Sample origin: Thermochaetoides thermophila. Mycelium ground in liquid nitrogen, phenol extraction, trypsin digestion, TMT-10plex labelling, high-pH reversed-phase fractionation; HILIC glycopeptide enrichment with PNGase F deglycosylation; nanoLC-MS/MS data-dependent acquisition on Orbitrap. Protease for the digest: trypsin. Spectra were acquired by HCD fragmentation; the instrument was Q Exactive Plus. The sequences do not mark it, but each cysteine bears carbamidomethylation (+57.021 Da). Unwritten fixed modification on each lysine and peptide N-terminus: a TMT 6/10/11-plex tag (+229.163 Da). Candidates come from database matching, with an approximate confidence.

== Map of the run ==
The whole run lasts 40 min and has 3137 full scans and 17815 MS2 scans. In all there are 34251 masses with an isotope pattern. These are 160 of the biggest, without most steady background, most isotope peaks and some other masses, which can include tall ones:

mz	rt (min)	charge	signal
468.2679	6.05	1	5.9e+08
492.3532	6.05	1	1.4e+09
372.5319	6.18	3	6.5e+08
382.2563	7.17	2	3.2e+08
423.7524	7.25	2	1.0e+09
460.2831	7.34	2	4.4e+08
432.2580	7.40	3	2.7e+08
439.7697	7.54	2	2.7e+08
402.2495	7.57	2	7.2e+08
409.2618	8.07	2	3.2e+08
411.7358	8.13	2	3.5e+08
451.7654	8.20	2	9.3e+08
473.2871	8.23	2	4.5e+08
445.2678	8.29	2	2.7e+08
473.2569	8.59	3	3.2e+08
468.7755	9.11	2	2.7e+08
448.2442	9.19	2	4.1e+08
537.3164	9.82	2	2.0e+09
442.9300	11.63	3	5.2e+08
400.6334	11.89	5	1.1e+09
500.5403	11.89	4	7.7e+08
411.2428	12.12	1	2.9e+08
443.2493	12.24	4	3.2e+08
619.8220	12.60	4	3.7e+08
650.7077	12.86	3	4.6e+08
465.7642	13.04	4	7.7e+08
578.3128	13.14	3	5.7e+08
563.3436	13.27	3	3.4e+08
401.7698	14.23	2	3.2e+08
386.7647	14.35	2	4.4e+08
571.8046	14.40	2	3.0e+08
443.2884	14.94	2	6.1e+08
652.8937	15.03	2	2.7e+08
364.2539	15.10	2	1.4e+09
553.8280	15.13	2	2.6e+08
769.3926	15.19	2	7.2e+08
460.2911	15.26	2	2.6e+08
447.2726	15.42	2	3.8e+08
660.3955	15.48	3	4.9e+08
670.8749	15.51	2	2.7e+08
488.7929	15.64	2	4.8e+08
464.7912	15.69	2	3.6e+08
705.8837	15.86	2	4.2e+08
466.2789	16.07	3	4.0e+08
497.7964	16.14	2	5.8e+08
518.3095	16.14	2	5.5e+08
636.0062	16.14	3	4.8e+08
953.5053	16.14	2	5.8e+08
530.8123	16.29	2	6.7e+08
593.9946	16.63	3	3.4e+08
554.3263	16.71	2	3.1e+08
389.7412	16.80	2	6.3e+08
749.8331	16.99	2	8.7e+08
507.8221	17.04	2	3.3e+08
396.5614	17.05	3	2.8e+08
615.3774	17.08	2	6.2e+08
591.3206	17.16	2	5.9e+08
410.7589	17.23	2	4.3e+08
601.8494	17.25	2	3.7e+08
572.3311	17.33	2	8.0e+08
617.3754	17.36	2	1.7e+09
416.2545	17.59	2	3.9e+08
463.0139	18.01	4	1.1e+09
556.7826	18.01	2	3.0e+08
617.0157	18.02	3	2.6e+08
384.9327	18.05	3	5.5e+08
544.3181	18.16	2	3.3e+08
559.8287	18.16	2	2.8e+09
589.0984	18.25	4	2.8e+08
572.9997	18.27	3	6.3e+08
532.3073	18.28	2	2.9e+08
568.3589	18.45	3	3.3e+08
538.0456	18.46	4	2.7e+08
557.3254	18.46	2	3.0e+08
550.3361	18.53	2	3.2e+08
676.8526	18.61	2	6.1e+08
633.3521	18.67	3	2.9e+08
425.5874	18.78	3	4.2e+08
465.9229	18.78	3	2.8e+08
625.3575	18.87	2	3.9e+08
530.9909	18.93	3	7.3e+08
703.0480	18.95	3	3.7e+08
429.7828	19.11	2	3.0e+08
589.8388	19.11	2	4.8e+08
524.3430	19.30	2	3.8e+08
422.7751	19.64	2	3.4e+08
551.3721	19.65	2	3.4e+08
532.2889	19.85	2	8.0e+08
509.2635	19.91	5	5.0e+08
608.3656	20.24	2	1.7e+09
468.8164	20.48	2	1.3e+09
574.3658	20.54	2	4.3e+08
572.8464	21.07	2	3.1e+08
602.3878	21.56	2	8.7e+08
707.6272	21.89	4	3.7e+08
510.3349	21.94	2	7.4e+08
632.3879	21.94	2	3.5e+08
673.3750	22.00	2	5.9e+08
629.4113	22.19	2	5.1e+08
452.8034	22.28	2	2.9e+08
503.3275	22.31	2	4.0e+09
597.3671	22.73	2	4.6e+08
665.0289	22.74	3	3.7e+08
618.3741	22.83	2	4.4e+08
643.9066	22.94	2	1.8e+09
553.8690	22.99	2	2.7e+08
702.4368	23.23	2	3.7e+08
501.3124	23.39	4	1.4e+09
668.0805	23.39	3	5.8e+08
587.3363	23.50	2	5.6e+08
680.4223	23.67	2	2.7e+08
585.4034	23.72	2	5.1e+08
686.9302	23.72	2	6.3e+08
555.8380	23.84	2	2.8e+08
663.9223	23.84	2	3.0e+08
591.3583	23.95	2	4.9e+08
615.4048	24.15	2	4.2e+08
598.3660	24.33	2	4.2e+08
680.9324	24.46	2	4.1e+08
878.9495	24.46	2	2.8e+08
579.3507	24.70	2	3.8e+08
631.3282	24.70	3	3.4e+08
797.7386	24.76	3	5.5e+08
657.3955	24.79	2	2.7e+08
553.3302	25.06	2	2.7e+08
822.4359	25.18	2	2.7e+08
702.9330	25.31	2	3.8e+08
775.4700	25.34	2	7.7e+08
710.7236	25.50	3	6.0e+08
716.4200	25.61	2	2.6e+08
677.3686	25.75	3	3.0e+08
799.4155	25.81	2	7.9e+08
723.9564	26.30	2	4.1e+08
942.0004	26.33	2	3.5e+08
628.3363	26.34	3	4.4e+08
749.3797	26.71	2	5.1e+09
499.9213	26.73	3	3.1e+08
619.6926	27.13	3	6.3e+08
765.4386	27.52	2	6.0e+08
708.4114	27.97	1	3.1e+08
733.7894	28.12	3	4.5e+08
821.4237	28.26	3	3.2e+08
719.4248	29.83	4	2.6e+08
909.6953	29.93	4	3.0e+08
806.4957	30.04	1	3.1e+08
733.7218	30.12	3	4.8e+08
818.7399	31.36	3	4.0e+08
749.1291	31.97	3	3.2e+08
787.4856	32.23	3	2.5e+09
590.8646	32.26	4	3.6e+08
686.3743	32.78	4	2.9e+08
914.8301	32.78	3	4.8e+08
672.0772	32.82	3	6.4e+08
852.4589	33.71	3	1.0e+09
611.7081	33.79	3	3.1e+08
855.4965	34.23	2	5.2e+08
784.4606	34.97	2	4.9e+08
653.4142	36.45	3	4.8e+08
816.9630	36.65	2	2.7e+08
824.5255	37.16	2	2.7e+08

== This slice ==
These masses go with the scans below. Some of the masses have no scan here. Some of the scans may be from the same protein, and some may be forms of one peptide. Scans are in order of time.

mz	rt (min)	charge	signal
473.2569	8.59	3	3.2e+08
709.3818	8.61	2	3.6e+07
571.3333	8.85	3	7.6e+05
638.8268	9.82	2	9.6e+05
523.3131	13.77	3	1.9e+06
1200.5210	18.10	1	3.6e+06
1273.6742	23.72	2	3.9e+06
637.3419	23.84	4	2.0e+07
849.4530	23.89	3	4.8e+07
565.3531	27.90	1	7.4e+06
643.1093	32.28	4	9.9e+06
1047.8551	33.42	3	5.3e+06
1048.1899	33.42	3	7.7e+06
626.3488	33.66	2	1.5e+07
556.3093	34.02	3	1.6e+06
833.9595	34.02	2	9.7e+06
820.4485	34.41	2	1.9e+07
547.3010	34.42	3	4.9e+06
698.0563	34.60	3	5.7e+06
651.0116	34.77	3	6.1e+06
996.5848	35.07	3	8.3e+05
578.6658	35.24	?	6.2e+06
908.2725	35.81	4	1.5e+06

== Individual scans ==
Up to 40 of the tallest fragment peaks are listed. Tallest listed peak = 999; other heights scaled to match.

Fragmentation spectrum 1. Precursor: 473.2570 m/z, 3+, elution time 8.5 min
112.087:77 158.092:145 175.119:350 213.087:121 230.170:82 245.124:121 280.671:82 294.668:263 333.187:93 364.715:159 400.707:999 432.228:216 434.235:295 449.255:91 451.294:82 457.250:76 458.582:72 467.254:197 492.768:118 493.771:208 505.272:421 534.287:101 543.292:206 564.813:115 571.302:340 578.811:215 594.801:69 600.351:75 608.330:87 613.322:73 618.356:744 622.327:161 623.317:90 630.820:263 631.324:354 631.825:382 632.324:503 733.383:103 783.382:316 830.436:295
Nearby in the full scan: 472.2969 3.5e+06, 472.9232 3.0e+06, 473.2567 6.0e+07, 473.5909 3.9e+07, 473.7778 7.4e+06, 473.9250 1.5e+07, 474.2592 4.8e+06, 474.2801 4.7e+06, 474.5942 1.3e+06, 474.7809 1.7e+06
Labelled peaks: 175.119 y1 +R; 333.187 y3 +AS; 434.235 y4 +T; 505.272 y5 +A; 618.356 y6 +L; 733.383 y7 +D; 830.436 y8 +P; 493.771 y9^2 +R; 432.228 b2 +SD; 294.668 b3^2 +R; 400.707 b5^2 +PD; 457.250 b6^2 +L; 492.768 b7^2 +A; 543.292 b8^2 +T; 578.811 b9^2 +A; 622.327 b10^2 +S; 158.092 y1-NH3; 245.124 y2-NH3; 600.351 y6-H2O; 571.302 b3-NH3; 783.382 b5-NH3; 534.287 b8-H2O^2; 613.322 b10-H2O^2; 467.254 p-H2O^3; 213.087 internal PD; 112.087 Imm-R-NH3; 230.170 tag ion
Putative peptide: SDRPDLATASR (0.99)
Source protein: Probable electron transfer flavoprotein subunit alpha (CTHT_0034170, G0S648, Chaetomium thermophilum)

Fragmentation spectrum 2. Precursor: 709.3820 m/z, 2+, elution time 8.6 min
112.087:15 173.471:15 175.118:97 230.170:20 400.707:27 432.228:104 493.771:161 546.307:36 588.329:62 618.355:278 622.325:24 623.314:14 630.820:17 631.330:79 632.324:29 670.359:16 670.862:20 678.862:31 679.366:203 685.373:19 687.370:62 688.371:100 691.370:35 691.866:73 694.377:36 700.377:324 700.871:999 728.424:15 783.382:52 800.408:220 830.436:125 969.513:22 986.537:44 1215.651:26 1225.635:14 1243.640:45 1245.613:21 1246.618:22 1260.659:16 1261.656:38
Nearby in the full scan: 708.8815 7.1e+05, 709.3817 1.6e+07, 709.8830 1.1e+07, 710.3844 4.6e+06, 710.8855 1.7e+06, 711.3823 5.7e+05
The same neutral mass as scan 1, in a different charge state and at about the same time. The peaks in common include that scan's b2, b5^2, b10^2, y1, y6, y8 and y9^2.
Labelled peaks: 175.118 y1 +R; 618.355 y6; 830.436 y8 +PD; 986.537 y9 +R; 493.771 y9^2; 432.228 b2 +SD; 588.329 b3 +R; 800.408 b5 +PD; 400.707 b5^2; 1243.640 b10; 622.325 b10^2; 969.513 y9-NH3; 783.382 b5-NH3; 1225.635 b10-H2O; 1215.651 a10; 700.377 p-H2O^2; 700.871 p-NH3^2; 112.087 Imm-R-NH3; 230.170 tag ion
Putative peptide: SDRPDLATASR (0.99)
Source protein: Probable electron transfer flavoprotein subunit alpha (CTHT_0034170, G0S648, Chaetomium thermophilum)

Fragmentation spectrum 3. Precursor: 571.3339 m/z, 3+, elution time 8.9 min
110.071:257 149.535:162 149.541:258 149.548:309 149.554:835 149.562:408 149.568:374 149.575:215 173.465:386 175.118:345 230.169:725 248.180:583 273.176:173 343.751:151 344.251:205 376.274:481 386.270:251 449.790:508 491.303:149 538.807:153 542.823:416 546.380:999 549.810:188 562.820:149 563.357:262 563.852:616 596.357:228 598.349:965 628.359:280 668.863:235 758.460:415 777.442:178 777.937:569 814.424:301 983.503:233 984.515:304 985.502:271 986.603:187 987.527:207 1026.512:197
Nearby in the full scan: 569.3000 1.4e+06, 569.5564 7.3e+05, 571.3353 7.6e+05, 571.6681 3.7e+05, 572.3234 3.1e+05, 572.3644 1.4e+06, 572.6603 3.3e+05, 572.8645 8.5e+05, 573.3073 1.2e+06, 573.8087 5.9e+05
Labelled peaks: 376.274 y1 +K; 491.303 y2 +D; 628.359 y3 +H; 814.424 y5 +AD; 1026.512 y7 +PD; 343.751 b2^2 +KV; 449.790 b4^2 +PD; 542.823 b6^2 +AD; 668.863 b8^2 +HD; 110.071 Imm-H; 230.169 tag ion
Putative peptide: KVPDADHDK (0.99)
Source protein: Type 1 phosphatases regulator (CTHT_0008740, G0S049, Chaetomium thermophilum)

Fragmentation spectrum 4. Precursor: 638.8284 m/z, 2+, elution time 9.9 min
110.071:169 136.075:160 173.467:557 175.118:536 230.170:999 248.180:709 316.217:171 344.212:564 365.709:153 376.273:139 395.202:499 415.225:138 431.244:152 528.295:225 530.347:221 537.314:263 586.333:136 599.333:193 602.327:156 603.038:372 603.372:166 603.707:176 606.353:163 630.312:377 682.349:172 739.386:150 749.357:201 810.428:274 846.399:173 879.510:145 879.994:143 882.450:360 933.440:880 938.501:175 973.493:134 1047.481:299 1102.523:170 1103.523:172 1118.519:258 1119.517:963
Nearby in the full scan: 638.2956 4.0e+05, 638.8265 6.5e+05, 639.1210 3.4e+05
Labelled peaks: 175.118 y1 +R; 749.357 y6; 933.440 y8 +PS; 344.212 b1 +N; 528.295 b3 +PS; 739.386 b5 +PN; 810.428 b6 +A; 973.493 b7 +Y; 1102.523 b8 +E; 316.217 a1; 630.312 p-NH3^2; 136.075 Imm-Y; 230.170 tag ion; 1103.523 b8 iso1
Putative peptide: NPSPNAYER (0.75) or none of these (0.25)
Source protein: Type 1 phosphatases regulator (CTHT_0008740, G0S049, Chaetomium thermophilum), if the peptide is right

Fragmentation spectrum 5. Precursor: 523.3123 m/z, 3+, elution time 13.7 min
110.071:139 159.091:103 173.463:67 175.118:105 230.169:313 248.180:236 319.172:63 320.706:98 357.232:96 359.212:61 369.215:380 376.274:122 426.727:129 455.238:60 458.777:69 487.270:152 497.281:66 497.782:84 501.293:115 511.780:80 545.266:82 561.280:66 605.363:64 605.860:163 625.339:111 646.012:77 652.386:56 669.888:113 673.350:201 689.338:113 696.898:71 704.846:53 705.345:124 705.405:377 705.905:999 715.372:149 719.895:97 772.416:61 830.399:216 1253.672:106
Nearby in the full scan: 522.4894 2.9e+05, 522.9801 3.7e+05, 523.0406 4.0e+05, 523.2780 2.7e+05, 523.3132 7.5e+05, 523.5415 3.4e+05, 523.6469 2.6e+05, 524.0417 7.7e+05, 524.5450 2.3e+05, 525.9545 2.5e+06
Labelled peaks: 376.274 y1 +K; 652.386 y3 +EF; 605.363 y6^2 +KAE; 359.212 b1 +E; 458.777 b4^2 +KAE; 230.169 tag ion
Putative peptide: EKAEEFK (0.90)
Source protein: GPN-loop GTPase (CTHT_0035930, G0S728, Chaetomium thermophilum)

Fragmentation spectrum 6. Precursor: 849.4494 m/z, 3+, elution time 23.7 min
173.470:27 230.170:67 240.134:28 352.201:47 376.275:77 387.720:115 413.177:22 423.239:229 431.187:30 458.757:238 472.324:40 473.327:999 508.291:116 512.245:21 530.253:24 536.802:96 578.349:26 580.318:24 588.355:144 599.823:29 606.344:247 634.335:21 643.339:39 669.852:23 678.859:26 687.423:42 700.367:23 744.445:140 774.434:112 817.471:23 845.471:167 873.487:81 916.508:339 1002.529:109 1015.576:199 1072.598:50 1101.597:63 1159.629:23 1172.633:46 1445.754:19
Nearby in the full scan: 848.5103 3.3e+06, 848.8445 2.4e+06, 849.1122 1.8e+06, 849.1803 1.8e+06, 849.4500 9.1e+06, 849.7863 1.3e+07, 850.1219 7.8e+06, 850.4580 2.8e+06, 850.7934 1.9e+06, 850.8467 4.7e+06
Labelled peaks: 376.275 y1 +K; 473.327 y2 +P; 588.355 y3 +D; 687.423 y4 +V; 744.445 y5 +G; 873.487 y6 +E; 1002.529 y7 +E; 1101.597 y8 +V; 1172.633 y9 +A; 606.344 b4; 774.434 b6 +PA; 845.471 b7 +A; 916.508 b8 +A; 1015.576 b9 +V; 1072.598 b10 +G; 1159.629 b11 +S; 1445.754 b15; 578.349 a4; 817.471 a7; 240.134 internal PAA; 230.170 tag ion
Putative peptide: GTAFPAAAVGSGSAAVEEGVDPK (0.99)
Source protein: Probable electron transfer flavoprotein subunit alpha (CTHT_0034170, G0S648, Chaetomium thermophilum)

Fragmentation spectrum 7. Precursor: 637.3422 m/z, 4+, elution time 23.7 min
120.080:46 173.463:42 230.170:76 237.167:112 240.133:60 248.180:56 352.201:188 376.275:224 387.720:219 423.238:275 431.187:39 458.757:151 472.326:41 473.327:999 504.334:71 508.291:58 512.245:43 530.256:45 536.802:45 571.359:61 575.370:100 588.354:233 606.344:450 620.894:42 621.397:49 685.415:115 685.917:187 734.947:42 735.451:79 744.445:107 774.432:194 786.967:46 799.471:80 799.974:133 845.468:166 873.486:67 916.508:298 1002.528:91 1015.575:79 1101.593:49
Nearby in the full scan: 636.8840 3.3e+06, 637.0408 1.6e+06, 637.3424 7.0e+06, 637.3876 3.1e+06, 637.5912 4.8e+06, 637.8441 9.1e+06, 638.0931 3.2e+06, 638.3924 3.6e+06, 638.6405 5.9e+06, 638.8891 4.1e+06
Same neutral mass as scan 6, at another charge and at about the same time. Shared peaks include that scan's b9, y1, y2, y3, y5, y6, y7 and y8.
Labelled peaks: 376.275 y1 +K; 473.327 y2 +P; 237.167 y2^2; 588.354 y3 +D; 744.445 y5 +GV; 873.486 y6 +E; 1002.528 y7 +E; 1101.593 y8 +V; 606.344 b4; 774.432 b6 +PA; 845.468 b7 +A; 916.508 b8 +A; 1015.575 b9 +V; 240.133 internal PAA; 120.080 Imm-F; 230.170 tag ion
Putative peptide: GTAFPAAAVGSGSAAVEEGVDPK (0.99)
Source protein: Probable electron transfer flavoprotein subunit alpha (CTHT_0034170, G0S648, Chaetomium thermophilum)

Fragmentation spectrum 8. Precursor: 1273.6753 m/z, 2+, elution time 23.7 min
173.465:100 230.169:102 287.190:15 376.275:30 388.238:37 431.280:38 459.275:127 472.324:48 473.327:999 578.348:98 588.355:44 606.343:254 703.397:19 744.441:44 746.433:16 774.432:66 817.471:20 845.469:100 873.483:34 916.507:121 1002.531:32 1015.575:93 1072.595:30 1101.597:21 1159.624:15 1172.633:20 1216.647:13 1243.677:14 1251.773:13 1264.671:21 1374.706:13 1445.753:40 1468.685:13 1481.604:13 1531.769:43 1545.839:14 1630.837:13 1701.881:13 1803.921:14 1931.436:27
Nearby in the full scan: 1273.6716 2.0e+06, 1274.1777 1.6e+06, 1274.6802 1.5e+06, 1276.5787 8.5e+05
Same neutral mass as scan 7, at another charge and at about the same time. Shared peaks include scan 7's b9, y1, y2, y3, y5, y6, y7 and y8.
Labelled peaks: 376.275 y1 +K; 473.327 y2 +P; 588.355 y3 +D; 744.441 y5 +GV; 873.483 y6 +E; 1002.531 y7 +E; 1101.597 y8 +V; 1172.633 y9 +A; 1243.677 y10 +A; 1531.769 y14; 1630.837 y15 +V; 1701.881 y16 +A; 287.190 b1 +G; 388.238 b2 +T; 459.275 b3 +A; 606.343 b4 +F; 703.397 b5 +P; 774.432 b6 +A; 845.469 b7 +A; 916.507 b8 +A; 1015.575 b9 +V; 1072.595 b10 +G; 1159.624 b11 +S; 1216.647 b12 +G; 1374.706 b14 +SA; 1445.753 b15 +A; 431.280 a3; 578.348 a4; 746.433 a6; 817.471 a7; 1264.671 p-H2O^2; 230.169 tag ion
Putative peptide: GTAFPAAAVGSGSAAVEEGVDPK (0.99)
Source protein: Probable electron transfer flavoprotein subunit alpha (CTHT_0034170, G0S648, Chaetomium thermophilum)

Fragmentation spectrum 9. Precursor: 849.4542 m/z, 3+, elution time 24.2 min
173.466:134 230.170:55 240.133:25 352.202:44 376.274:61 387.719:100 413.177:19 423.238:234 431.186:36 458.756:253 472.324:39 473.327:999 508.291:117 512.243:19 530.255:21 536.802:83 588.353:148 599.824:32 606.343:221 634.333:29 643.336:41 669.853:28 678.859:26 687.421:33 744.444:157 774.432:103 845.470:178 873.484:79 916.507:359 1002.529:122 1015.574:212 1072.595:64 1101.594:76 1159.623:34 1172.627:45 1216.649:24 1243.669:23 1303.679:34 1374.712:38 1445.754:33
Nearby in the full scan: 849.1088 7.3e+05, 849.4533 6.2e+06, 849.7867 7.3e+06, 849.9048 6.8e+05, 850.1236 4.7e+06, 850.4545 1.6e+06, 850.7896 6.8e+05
The same neutral mass as scan 7, in a different charge state and at about the same time. Shared peaks include that scan's b9, y1, y2, y3, y5, y6, y7 and y8.
Labelled peaks: 376.274 y1 +K; 473.327 y2 +P; 588.353 y3 +D; 687.421 y4 +V; 744.444 y5 +G; 873.484 y6 +E; 1002.529 y7 +E; 1101.594 y8 +V; 1172.627 y9 +A; 1243.669 y10 +A; 606.343 b4; 774.432 b6 +PA; 845.470 b7 +A; 916.507 b8 +A; 1015.574 b9 +V; 1072.595 b10 +G; 1159.623 b11 +S; 1216.649 b12 +G; 1303.679 b13 +S; 1374.712 b14 +A; 1445.754 b15 +A; 240.133 internal PAA; 230.170 tag ion
Putative peptide: GTAFPAAAVGSGSAAVEEGVDPK (0.99)
Source protein: Probable electron transfer flavoprotein subunit alpha (CTHT_0034170, G0S648, Chaetomium thermophilum)

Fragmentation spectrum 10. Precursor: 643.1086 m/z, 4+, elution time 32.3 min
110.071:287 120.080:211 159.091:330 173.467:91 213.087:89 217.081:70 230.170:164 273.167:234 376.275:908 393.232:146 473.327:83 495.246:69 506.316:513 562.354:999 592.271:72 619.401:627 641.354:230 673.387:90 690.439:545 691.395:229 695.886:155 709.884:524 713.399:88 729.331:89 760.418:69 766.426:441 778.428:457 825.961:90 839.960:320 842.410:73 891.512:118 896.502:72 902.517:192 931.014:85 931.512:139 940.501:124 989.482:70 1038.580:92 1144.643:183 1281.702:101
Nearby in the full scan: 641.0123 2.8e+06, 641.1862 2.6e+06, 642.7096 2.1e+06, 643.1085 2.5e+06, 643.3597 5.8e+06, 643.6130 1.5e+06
Labelled peaks: 376.275 y1 +K; 562.354 y2 +W; 691.395 y3 +E; 778.428 y4 +S; 891.512 y5 +L; 1038.580 y6 +F; 713.399 y9^2 +HHL; 940.501 y13^2; 393.232 b1 +Y; 506.316 b2 +L; 619.401 b3 +I; 690.439 b4 +A; 902.517 b6 +PD; 1144.643 b8 +IE; 1281.702 b9 +H; 641.354 b9^2; 709.884 b10^2 +H; 766.426 b11^2 +L; 839.960 b12^2 +F; 896.502 b13^2 +L; 273.167 y2-NH3^2; 673.387 y3-H2O; 760.418 y4-H2O; 931.014 b14-H2O^2; 213.087 internal PD; 217.081 internal SE; 592.271 internal PDIEH; 729.331 internal PDIEHH; 110.071 Imm-H; 120.080 Imm-F; 159.091 Imm-W; 230.170 tag ion; 931.512 b14-H2O^2 iso1
Putative peptide: YLIAPDIEHHLFLSEWK (0.99)
Source protein: Metallo-beta-lactamase domain-containing protein (CTHT_0013210, G0S1D5, Chaetomium thermophilum)

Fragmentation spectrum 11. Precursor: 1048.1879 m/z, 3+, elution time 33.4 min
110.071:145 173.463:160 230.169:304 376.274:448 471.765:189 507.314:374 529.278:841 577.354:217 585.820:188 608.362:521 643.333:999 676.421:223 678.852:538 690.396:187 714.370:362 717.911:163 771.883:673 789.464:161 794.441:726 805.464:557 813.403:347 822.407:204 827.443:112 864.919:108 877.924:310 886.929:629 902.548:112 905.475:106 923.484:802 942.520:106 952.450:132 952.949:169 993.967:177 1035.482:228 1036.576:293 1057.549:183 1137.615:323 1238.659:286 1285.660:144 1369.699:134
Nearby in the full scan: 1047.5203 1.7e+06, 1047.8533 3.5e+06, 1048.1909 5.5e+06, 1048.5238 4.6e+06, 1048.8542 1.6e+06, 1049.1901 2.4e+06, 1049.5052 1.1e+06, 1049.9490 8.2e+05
Labelled peaks: 376.274 y1 +K; 507.314 y2 +M; 608.362 y3 +T; 794.441 y4 +W; 923.484 y5 +E; 1036.576 y6 +I; 1137.615 y7 +T; 1238.659 y8 +T; 1369.699 y9 +M; 577.354 b3 +TVF; 676.421 b4 +V; 805.464 b5 +E; 942.520 b6 +H; 471.765 b6^2; 1057.549 b7 +D; 529.278 b7^2; 585.820 b8^2 +L; 1285.660 b9 +D; 643.333 b9^2; 678.852 b10^2 +A; 714.370 b11^2 +A; 771.883 b12^2 +D; 822.407 b13^2 +T; 886.929 b14^2 +E; 952.450 b15^2 +M; 905.475 y5-H2O; 813.403 b13-H2O^2; 877.924 b14-H2O^2; 993.967 b16-H2O^2; 110.071 Imm-H; 230.169 tag ion; 952.949 b15^2 iso1
Putative peptide: TVFVEHDLDAADTEMTTIEWTMK as its M+1 isotope (0.99)
Source protein: Elongation factor 3 (CTHT_0030910, G0S468, Chaetomium thermophilum)

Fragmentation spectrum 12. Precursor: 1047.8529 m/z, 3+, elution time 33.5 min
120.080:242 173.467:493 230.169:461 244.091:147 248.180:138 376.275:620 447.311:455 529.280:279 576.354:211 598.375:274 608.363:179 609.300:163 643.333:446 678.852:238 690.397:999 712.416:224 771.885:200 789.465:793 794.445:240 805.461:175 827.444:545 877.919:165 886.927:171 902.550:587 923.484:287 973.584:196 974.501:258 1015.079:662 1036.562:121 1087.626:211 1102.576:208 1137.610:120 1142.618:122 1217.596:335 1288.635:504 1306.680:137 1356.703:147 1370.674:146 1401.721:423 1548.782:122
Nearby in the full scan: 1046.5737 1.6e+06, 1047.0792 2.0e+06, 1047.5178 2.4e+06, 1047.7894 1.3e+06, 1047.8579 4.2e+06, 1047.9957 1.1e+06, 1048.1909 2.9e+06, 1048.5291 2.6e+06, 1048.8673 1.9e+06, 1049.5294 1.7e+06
Labelled peaks: 376.275 y1 +K; 608.363 y3 +TM; 794.445 y4 +W; 923.484 y5 +E; 1036.562 y6 +I; 1137.610 y7 +T; 805.461 b5; 529.280 b7^2 +HD; 643.333 b9^2 +LD; 1356.703 b10 +A; 678.852 b10^2; 771.885 b12^2 +AD; 886.927 b14^2 +TE; 877.919 b14-H2O^2; 120.080 Imm-F; 230.169 tag ion
Putative peptide: TVFVEHDLDAADTEMTTIEWTMK (0.99)
Source protein: Elongation factor 3 (CTHT_0030910, G0S468, Chaetomium thermophilum)
Further peaks fit a co-eluting peptide: TGPLNDFQDALFDNEM[Oxidation]NALVNEAK, 3+, precursor 1047.53. Ions: 447.311 y2; 576.354 y3; 598.375 b4; 690.397 y4; 712.416 b5; 789.465 y5; 827.444 b6; 902.550 y6; 973.584 y7; 1087.626 y8; 1102.576 b8; 1217.596 b9; 1288.635 b10; 1401.721 b11; 1548.782 b12

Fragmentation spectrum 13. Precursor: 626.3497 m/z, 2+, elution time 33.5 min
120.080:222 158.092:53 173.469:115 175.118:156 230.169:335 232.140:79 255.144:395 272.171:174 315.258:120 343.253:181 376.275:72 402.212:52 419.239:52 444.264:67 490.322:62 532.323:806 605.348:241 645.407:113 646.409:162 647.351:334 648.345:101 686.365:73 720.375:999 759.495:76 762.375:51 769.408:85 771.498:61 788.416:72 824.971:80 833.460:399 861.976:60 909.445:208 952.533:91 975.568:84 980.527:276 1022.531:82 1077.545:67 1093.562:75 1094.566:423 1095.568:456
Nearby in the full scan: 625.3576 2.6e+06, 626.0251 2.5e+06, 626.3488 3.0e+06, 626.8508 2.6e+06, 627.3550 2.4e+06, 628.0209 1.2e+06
Labelled peaks: 175.118 y1 +R; 272.171 y2 +P; 419.239 y3 +F; 532.323 y4 +L; 647.351 y5 +D; 762.375 y6 +D; 909.445 y7 +F; 343.253 b1 +L; 490.322 b2 +F; 605.348 b3 +D; 720.375 b4 +D; 833.460 b5 +L; 980.527 b6 +F; 158.092 y1-NH3; 255.144 y2-NH3; 402.212 y3-NH3; 315.258 a1; 952.533 a6; 120.080 Imm-F; 230.169 tag ion
Putative peptide: LFDDLFPR (0.99)
Source protein: Beta-hexosaminidase (CTHT_0057690, G0SCL8, Chaetomium thermophilum)

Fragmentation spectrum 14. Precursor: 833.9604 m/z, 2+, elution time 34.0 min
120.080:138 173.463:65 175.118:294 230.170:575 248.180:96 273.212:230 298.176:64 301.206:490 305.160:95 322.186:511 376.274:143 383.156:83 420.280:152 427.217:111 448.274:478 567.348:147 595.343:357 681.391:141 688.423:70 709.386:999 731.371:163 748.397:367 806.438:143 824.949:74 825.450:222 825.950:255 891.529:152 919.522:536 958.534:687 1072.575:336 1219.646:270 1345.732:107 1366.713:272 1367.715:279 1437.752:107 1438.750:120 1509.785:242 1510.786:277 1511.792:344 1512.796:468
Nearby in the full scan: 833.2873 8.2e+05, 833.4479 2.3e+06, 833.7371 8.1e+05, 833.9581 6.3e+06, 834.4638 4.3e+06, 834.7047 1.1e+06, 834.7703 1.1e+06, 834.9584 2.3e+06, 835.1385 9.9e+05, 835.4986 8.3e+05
Labelled peaks: 175.118 y1 +R; 322.186 y2 +F; 748.397 y6; 958.534 y8 +PL; 1072.575 y9 +N; 1219.646 y10 +F; 1366.713 y11 +F; 301.206 b1 +A; 448.274 b2 +F; 595.343 b3 +F; 709.386 b4 +N; 806.438 b5 +P; 919.522 b6 +L; 1345.732 b10; 305.160 y2-NH3; 731.371 y6-NH3; 273.212 a1; 420.280 a2; 567.348 a3; 681.391 a4; 891.529 a6; 824.949 p-H2O^2; 825.450 p-NH3^2; 298.176 internal LPS; 427.217 internal PSLE; 120.080 Imm-F; 230.170 tag ion; 825.950 p-NH3^2 iso1; 1367.715 y11 iso1
Putative peptide: AFFNPLPSLEFR (0.99)
Source protein: Putative cell division cycle protein (CTHT_0022960, G0S4I6, Chaetomium thermophilum)

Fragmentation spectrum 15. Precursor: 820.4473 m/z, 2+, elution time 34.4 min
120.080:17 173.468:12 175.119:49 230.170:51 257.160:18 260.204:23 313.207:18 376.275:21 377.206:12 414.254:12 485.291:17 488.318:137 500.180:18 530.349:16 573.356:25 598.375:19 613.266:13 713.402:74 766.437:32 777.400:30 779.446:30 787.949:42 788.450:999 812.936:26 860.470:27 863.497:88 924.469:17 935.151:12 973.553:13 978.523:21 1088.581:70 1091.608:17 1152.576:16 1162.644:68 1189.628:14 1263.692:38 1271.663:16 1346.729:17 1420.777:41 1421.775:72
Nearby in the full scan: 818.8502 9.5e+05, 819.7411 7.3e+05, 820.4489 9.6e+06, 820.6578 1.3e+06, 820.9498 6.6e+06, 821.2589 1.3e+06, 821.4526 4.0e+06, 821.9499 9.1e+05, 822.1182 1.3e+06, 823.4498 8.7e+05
Labelled peaks: 175.119 y1 +R; 488.318 y4 +TIV; 863.497 y7 +FID; 978.523 y8 +D; 1091.608 y9 +L; 1162.644 y10 +A; 1263.692 y11 +T; 377.206 b1 +M[Oxidation]; 777.400 b5; 924.469 b6 +F; 1152.576 b8 +ID; 257.160 y2-NH3; 414.254 b2-CH4SO; 485.291 b3-CH4SO; 598.375 b4-CH4SO; 713.402 b5-CH4SO; 860.470 b6-CH4SO; 973.553 b7-CH4SO; 1088.581 b8-CH4SO; 1189.628 b9-CH4SO; 788.450 p-CH4SO^2; 120.080 Imm-F; 230.170 tag ion
Putative peptide: M[Oxidation]TALDFIDTIVR (0.99)
Source protein: Elongation factor 3 (CTHT_0030910, G0S468, Chaetomium thermophilum)

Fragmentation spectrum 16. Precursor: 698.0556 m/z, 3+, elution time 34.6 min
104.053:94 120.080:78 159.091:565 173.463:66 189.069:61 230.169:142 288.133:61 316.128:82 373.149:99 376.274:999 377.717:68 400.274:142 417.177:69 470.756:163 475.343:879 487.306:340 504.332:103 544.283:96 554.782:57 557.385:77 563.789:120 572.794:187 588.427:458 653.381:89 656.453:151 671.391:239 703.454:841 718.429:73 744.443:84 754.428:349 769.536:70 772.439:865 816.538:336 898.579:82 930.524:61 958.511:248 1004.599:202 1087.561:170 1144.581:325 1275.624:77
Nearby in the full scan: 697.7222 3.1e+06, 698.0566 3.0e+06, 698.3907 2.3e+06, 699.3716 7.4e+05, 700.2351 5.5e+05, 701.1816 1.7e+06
Labelled peaks: 376.274 y1 +K; 475.343 y2 +V; 588.427 y3 +L; 703.454 y4 +D; 816.538 y5 +L; 1004.599 y7 +GM; 400.274 b2 +AV; 487.306 b3 +S; 671.391 b5 +PS; 772.439 b6 +T; 958.511 b7 +W; 1087.561 b8 +E; 1144.581 b9 +G; 1275.624 b10 +M; 653.381 b5-H2O; 754.428 b6-H2O; 744.443 a6; 930.524 a7; 189.069 internal GM; 288.133 internal TW; 316.128 internal WE; 373.149 internal WEG; 417.177 internal TWE; 104.053 Imm-M; 159.091 Imm-W; 230.169 tag ion
Putative peptide: AVSPSTWEGMLDLVK as its M+1 isotope (0.99)
Source protein: adenosylmethionine decarboxylase (CTHT_0069110, G0SH87, Chaetomium thermophilum)

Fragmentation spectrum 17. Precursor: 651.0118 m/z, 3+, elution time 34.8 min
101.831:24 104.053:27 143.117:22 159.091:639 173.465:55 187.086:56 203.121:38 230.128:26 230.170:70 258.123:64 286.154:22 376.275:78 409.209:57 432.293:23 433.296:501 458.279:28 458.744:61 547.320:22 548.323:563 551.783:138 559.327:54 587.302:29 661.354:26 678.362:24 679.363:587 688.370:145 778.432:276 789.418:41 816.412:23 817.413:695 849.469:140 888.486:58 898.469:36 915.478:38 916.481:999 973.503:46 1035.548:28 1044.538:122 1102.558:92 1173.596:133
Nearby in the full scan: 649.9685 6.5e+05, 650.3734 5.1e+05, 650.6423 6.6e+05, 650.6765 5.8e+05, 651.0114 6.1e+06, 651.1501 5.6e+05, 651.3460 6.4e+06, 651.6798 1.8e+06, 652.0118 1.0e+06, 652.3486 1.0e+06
Labelled peaks: 376.275 y1 +K; 433.296 y2 +G; 548.323 y3 +D; 679.363 y4 +M; 778.432 y5 +V; 849.469 y6 +A; 1035.548 y7 +W; 458.279 b2 +DL; 559.327 b3 +T; 688.370 b4 +E; 817.413 b5 +E; 916.481 b6 +V; 1102.558 b7 +W; 1173.596 b8 +A; 661.354 y4-H2O; 898.469 b6-H2O; 789.418 a5; 888.486 a6; 230.128 internal WA-CO; 258.123 internal WA; 286.154 internal VW; 104.053 Imm-M; 159.091 Imm-W; 230.170 tag ion
Putative peptide: DLTEEVWAVMDGK (0.99)
Source protein: Elongation factor 3 (CTHT_0030910, G0S468, Chaetomium thermophilum)

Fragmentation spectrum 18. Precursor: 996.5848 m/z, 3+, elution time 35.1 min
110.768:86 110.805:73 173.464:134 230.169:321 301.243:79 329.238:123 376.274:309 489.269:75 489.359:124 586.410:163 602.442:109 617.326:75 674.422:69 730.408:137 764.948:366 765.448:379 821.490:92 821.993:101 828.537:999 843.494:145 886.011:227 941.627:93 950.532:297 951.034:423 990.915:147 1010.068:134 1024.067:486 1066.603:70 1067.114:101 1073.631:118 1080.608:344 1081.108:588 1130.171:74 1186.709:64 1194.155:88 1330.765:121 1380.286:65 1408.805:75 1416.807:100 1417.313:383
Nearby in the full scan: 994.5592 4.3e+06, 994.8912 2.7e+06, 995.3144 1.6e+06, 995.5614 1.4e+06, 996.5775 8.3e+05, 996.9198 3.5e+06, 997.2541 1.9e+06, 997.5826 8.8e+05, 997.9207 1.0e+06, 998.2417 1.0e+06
Labelled peaks: 376.274 y1 +K; 489.359 y2 +I; 602.442 y3 +L; 828.537 y5 +PE; 941.627 y6 +I; 329.238 b1 +V; 489.269 b2 +C; 617.326 b3 +Q; 730.408 b4 +L; 843.494 b5 +I; 764.948 b9^2; 821.490 b10^2 +I; 886.011 b11^2 +E; 950.532 b12^2 +E; 1024.067 b13^2 +F; 1080.608 b14^2 +I; 301.243 a1; 990.915 p-NH3^3; 230.169 tag ion; 765.448 b9^2 iso1; 821.993 b10^2 iso1; 951.034 b12^2 iso1; 1081.108 b14^2 iso1
Putative peptide: VCQLIVNKDIEEFIPELIK (0.99)
Source protein: Elongation factor 3 (CTHT_0030910, G0S468, Chaetomium thermophilum)

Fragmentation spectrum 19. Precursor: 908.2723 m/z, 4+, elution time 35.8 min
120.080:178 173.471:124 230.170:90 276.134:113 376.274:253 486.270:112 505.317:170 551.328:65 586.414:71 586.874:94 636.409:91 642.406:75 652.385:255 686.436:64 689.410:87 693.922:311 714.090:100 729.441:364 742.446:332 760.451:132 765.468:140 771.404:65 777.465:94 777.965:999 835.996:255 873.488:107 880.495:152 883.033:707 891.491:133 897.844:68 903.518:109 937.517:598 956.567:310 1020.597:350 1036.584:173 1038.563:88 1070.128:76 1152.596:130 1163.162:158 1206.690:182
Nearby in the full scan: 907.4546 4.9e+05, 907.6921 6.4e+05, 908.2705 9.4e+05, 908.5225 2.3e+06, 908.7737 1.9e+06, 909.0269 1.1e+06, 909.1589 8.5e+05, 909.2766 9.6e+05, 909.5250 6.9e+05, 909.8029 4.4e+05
Labelled peaks: 376.274 y1 +K; 505.317 y2 +E; 652.385 y3 +F; 765.468 y4 +L; 880.495 y5 +D; 937.517 y6 +G; 1036.584 y7 +V; 1206.690 y9 +GL; 642.406 b8^2; 742.446 b10^2 +AE; 777.965 b11^2 +A; 883.033 b13^2 +PI; 956.567 b14^2 +F; 1020.597 b15^2 +Q; 1070.128 b16^2 +V; 1163.162 b18^2 +AD; 276.134 internal FQ; 486.270 internal PIFQ; 120.080 Imm-F; 230.170 tag ion
Putative peptide: VIAAINKDAEAPIFQVADVGLVGDLFEK (0.99)
Source protein: Probable electron transfer flavoprotein subunit alpha (CTHT_0034170, G0S648, Chaetomium thermophilum)

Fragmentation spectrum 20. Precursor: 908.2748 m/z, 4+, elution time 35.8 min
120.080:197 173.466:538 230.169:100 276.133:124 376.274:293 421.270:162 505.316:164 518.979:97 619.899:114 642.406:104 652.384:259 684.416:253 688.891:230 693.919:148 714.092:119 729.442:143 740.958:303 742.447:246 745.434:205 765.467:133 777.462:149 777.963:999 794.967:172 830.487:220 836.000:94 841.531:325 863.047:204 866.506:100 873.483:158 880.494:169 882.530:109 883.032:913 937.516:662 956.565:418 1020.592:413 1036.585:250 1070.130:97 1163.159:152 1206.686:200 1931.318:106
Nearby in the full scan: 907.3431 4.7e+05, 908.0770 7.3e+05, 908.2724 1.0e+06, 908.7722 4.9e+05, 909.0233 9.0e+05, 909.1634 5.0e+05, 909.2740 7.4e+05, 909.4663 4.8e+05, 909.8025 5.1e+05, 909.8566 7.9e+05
The same precursor as scan 19 and at about the same time. The peaks in common include that scan's y1, y2, y3, y4, y5, y6, y7 and y9.
Labelled peaks: 376.274 y1 +K; 505.316 y2 +E; 652.384 y3 +F; 765.467 y4 +L; 880.494 y5 +D; 937.516 y6 +G; 1036.585 y7 +V; 1206.686 y9 +GL; 642.406 b8^2; 742.447 b10^2 +AE; 777.963 b11^2 +A; 883.032 b13^2 +PI; 956.565 b14^2 +F; 1020.592 b15^2 +Q; 1070.130 b16^2 +V; 1163.159 b18^2 +AD; 276.133 internal FQ; 120.080 Imm-F; 230.169 tag ion
Putative peptide: VIAAINKDAEAPIFQVADVGLVGDLFEK (0.99)
Source protein: Probable electron transfer flavoprotein subunit alpha (CTHT_0034170, G0S648, Chaetomium thermophilum)

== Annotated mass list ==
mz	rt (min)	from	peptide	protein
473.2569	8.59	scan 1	SDRPDLATASR	Probable electron transfer flavoprotein subunit alpha (G0S648)
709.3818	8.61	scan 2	SDRPDLATASR	Probable electron transfer flavoprotein subunit alpha (G0S648)
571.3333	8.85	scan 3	KVPDADHDK	Type 1 phosphatases regulator (G0S049)
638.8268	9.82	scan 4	NPSPNAYER (uncertain)	Type 1 phosphatases regulator (G0S049), if the peptide is right
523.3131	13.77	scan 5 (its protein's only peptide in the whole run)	EKAEEFK	GPN-loop GTPase (G0S728) (rests on one peptide)
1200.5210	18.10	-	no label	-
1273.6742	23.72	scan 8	GTAFPAAAVGSGSAAVEEGVDPK	Probable electron transfer flavoprotein subunit alpha (G0S648)
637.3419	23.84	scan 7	GTAFPAAAVGSGSAAVEEGVDPK	Probable electron transfer flavoprotein subunit alpha (G0S648)
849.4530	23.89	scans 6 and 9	GTAFPAAAVGSGSAAVEEGVDPK	Probable electron transfer flavoprotein subunit alpha (G0S648)
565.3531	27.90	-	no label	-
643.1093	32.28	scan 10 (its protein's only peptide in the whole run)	YLIAPDIEHHLFLSEWK	Metallo-beta-lactamase domain-containing protein (G0S1D5) (rests on one peptide)
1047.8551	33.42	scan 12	TVFVEHDLDAADTEMTTIEWTMK	Elongation factor 3 (G0S468)
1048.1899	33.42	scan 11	TVFVEHDLDAADTEMTTIEWTMK as its M+1 isotope	Elongation factor 3 (G0S468)
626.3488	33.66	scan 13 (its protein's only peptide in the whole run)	LFDDLFPR	Beta-hexosaminidase (G0SCL8) (rests on one peptide)
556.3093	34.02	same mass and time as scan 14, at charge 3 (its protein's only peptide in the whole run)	AFFNPLPSLEFR	Putative cell division cycle protein (G0S4I6) (rests on one peptide)
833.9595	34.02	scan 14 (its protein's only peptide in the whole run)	AFFNPLPSLEFR	Putative cell division cycle protein (G0S4I6) (rests on one peptide)
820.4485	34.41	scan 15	M[Oxidation]TALDFIDTIVR	Elongation factor 3 (G0S468)
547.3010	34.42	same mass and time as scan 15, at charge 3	M[Oxidation]TALDFIDTIVR	Elongation factor 3 (G0S468)
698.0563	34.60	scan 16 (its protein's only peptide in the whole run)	AVSPSTWEGMLDLVK as its M+1 isotope	adenosylmethionine decarboxylase (G0SH87) (rests on one peptide)
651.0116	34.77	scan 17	DLTEEVWAVMDGK	Elongation factor 3 (G0S468)
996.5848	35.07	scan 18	VCQLIVNKDIEEFIPELIK	Elongation factor 3 (G0S468)
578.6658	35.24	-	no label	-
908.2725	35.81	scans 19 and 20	VIAAINKDAEAPIFQVADVGLVGDLFEK	Probable electron transfer flavoprotein subunit alpha (G0S648)

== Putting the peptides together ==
- Scans 1, 2, 6, 7, 8, 9, 19 and 20: 3 peptides of Probable electron transfer flavoprotein subunit alpha (CTHT_0034170, G0S648, Chaetomium thermophilum). These scans cover residues 187-209, 224-234 and 313-340 of its 353 residues.
- Scans 11, 12, 15, 17 and 18: 4 peptides of Elongation factor 3 (CTHT_0030910, G0S468, Chaetomium thermophilum). These scans cover residues 160-171, 210-228, 506-528 and 977-989 of its 1062 residues.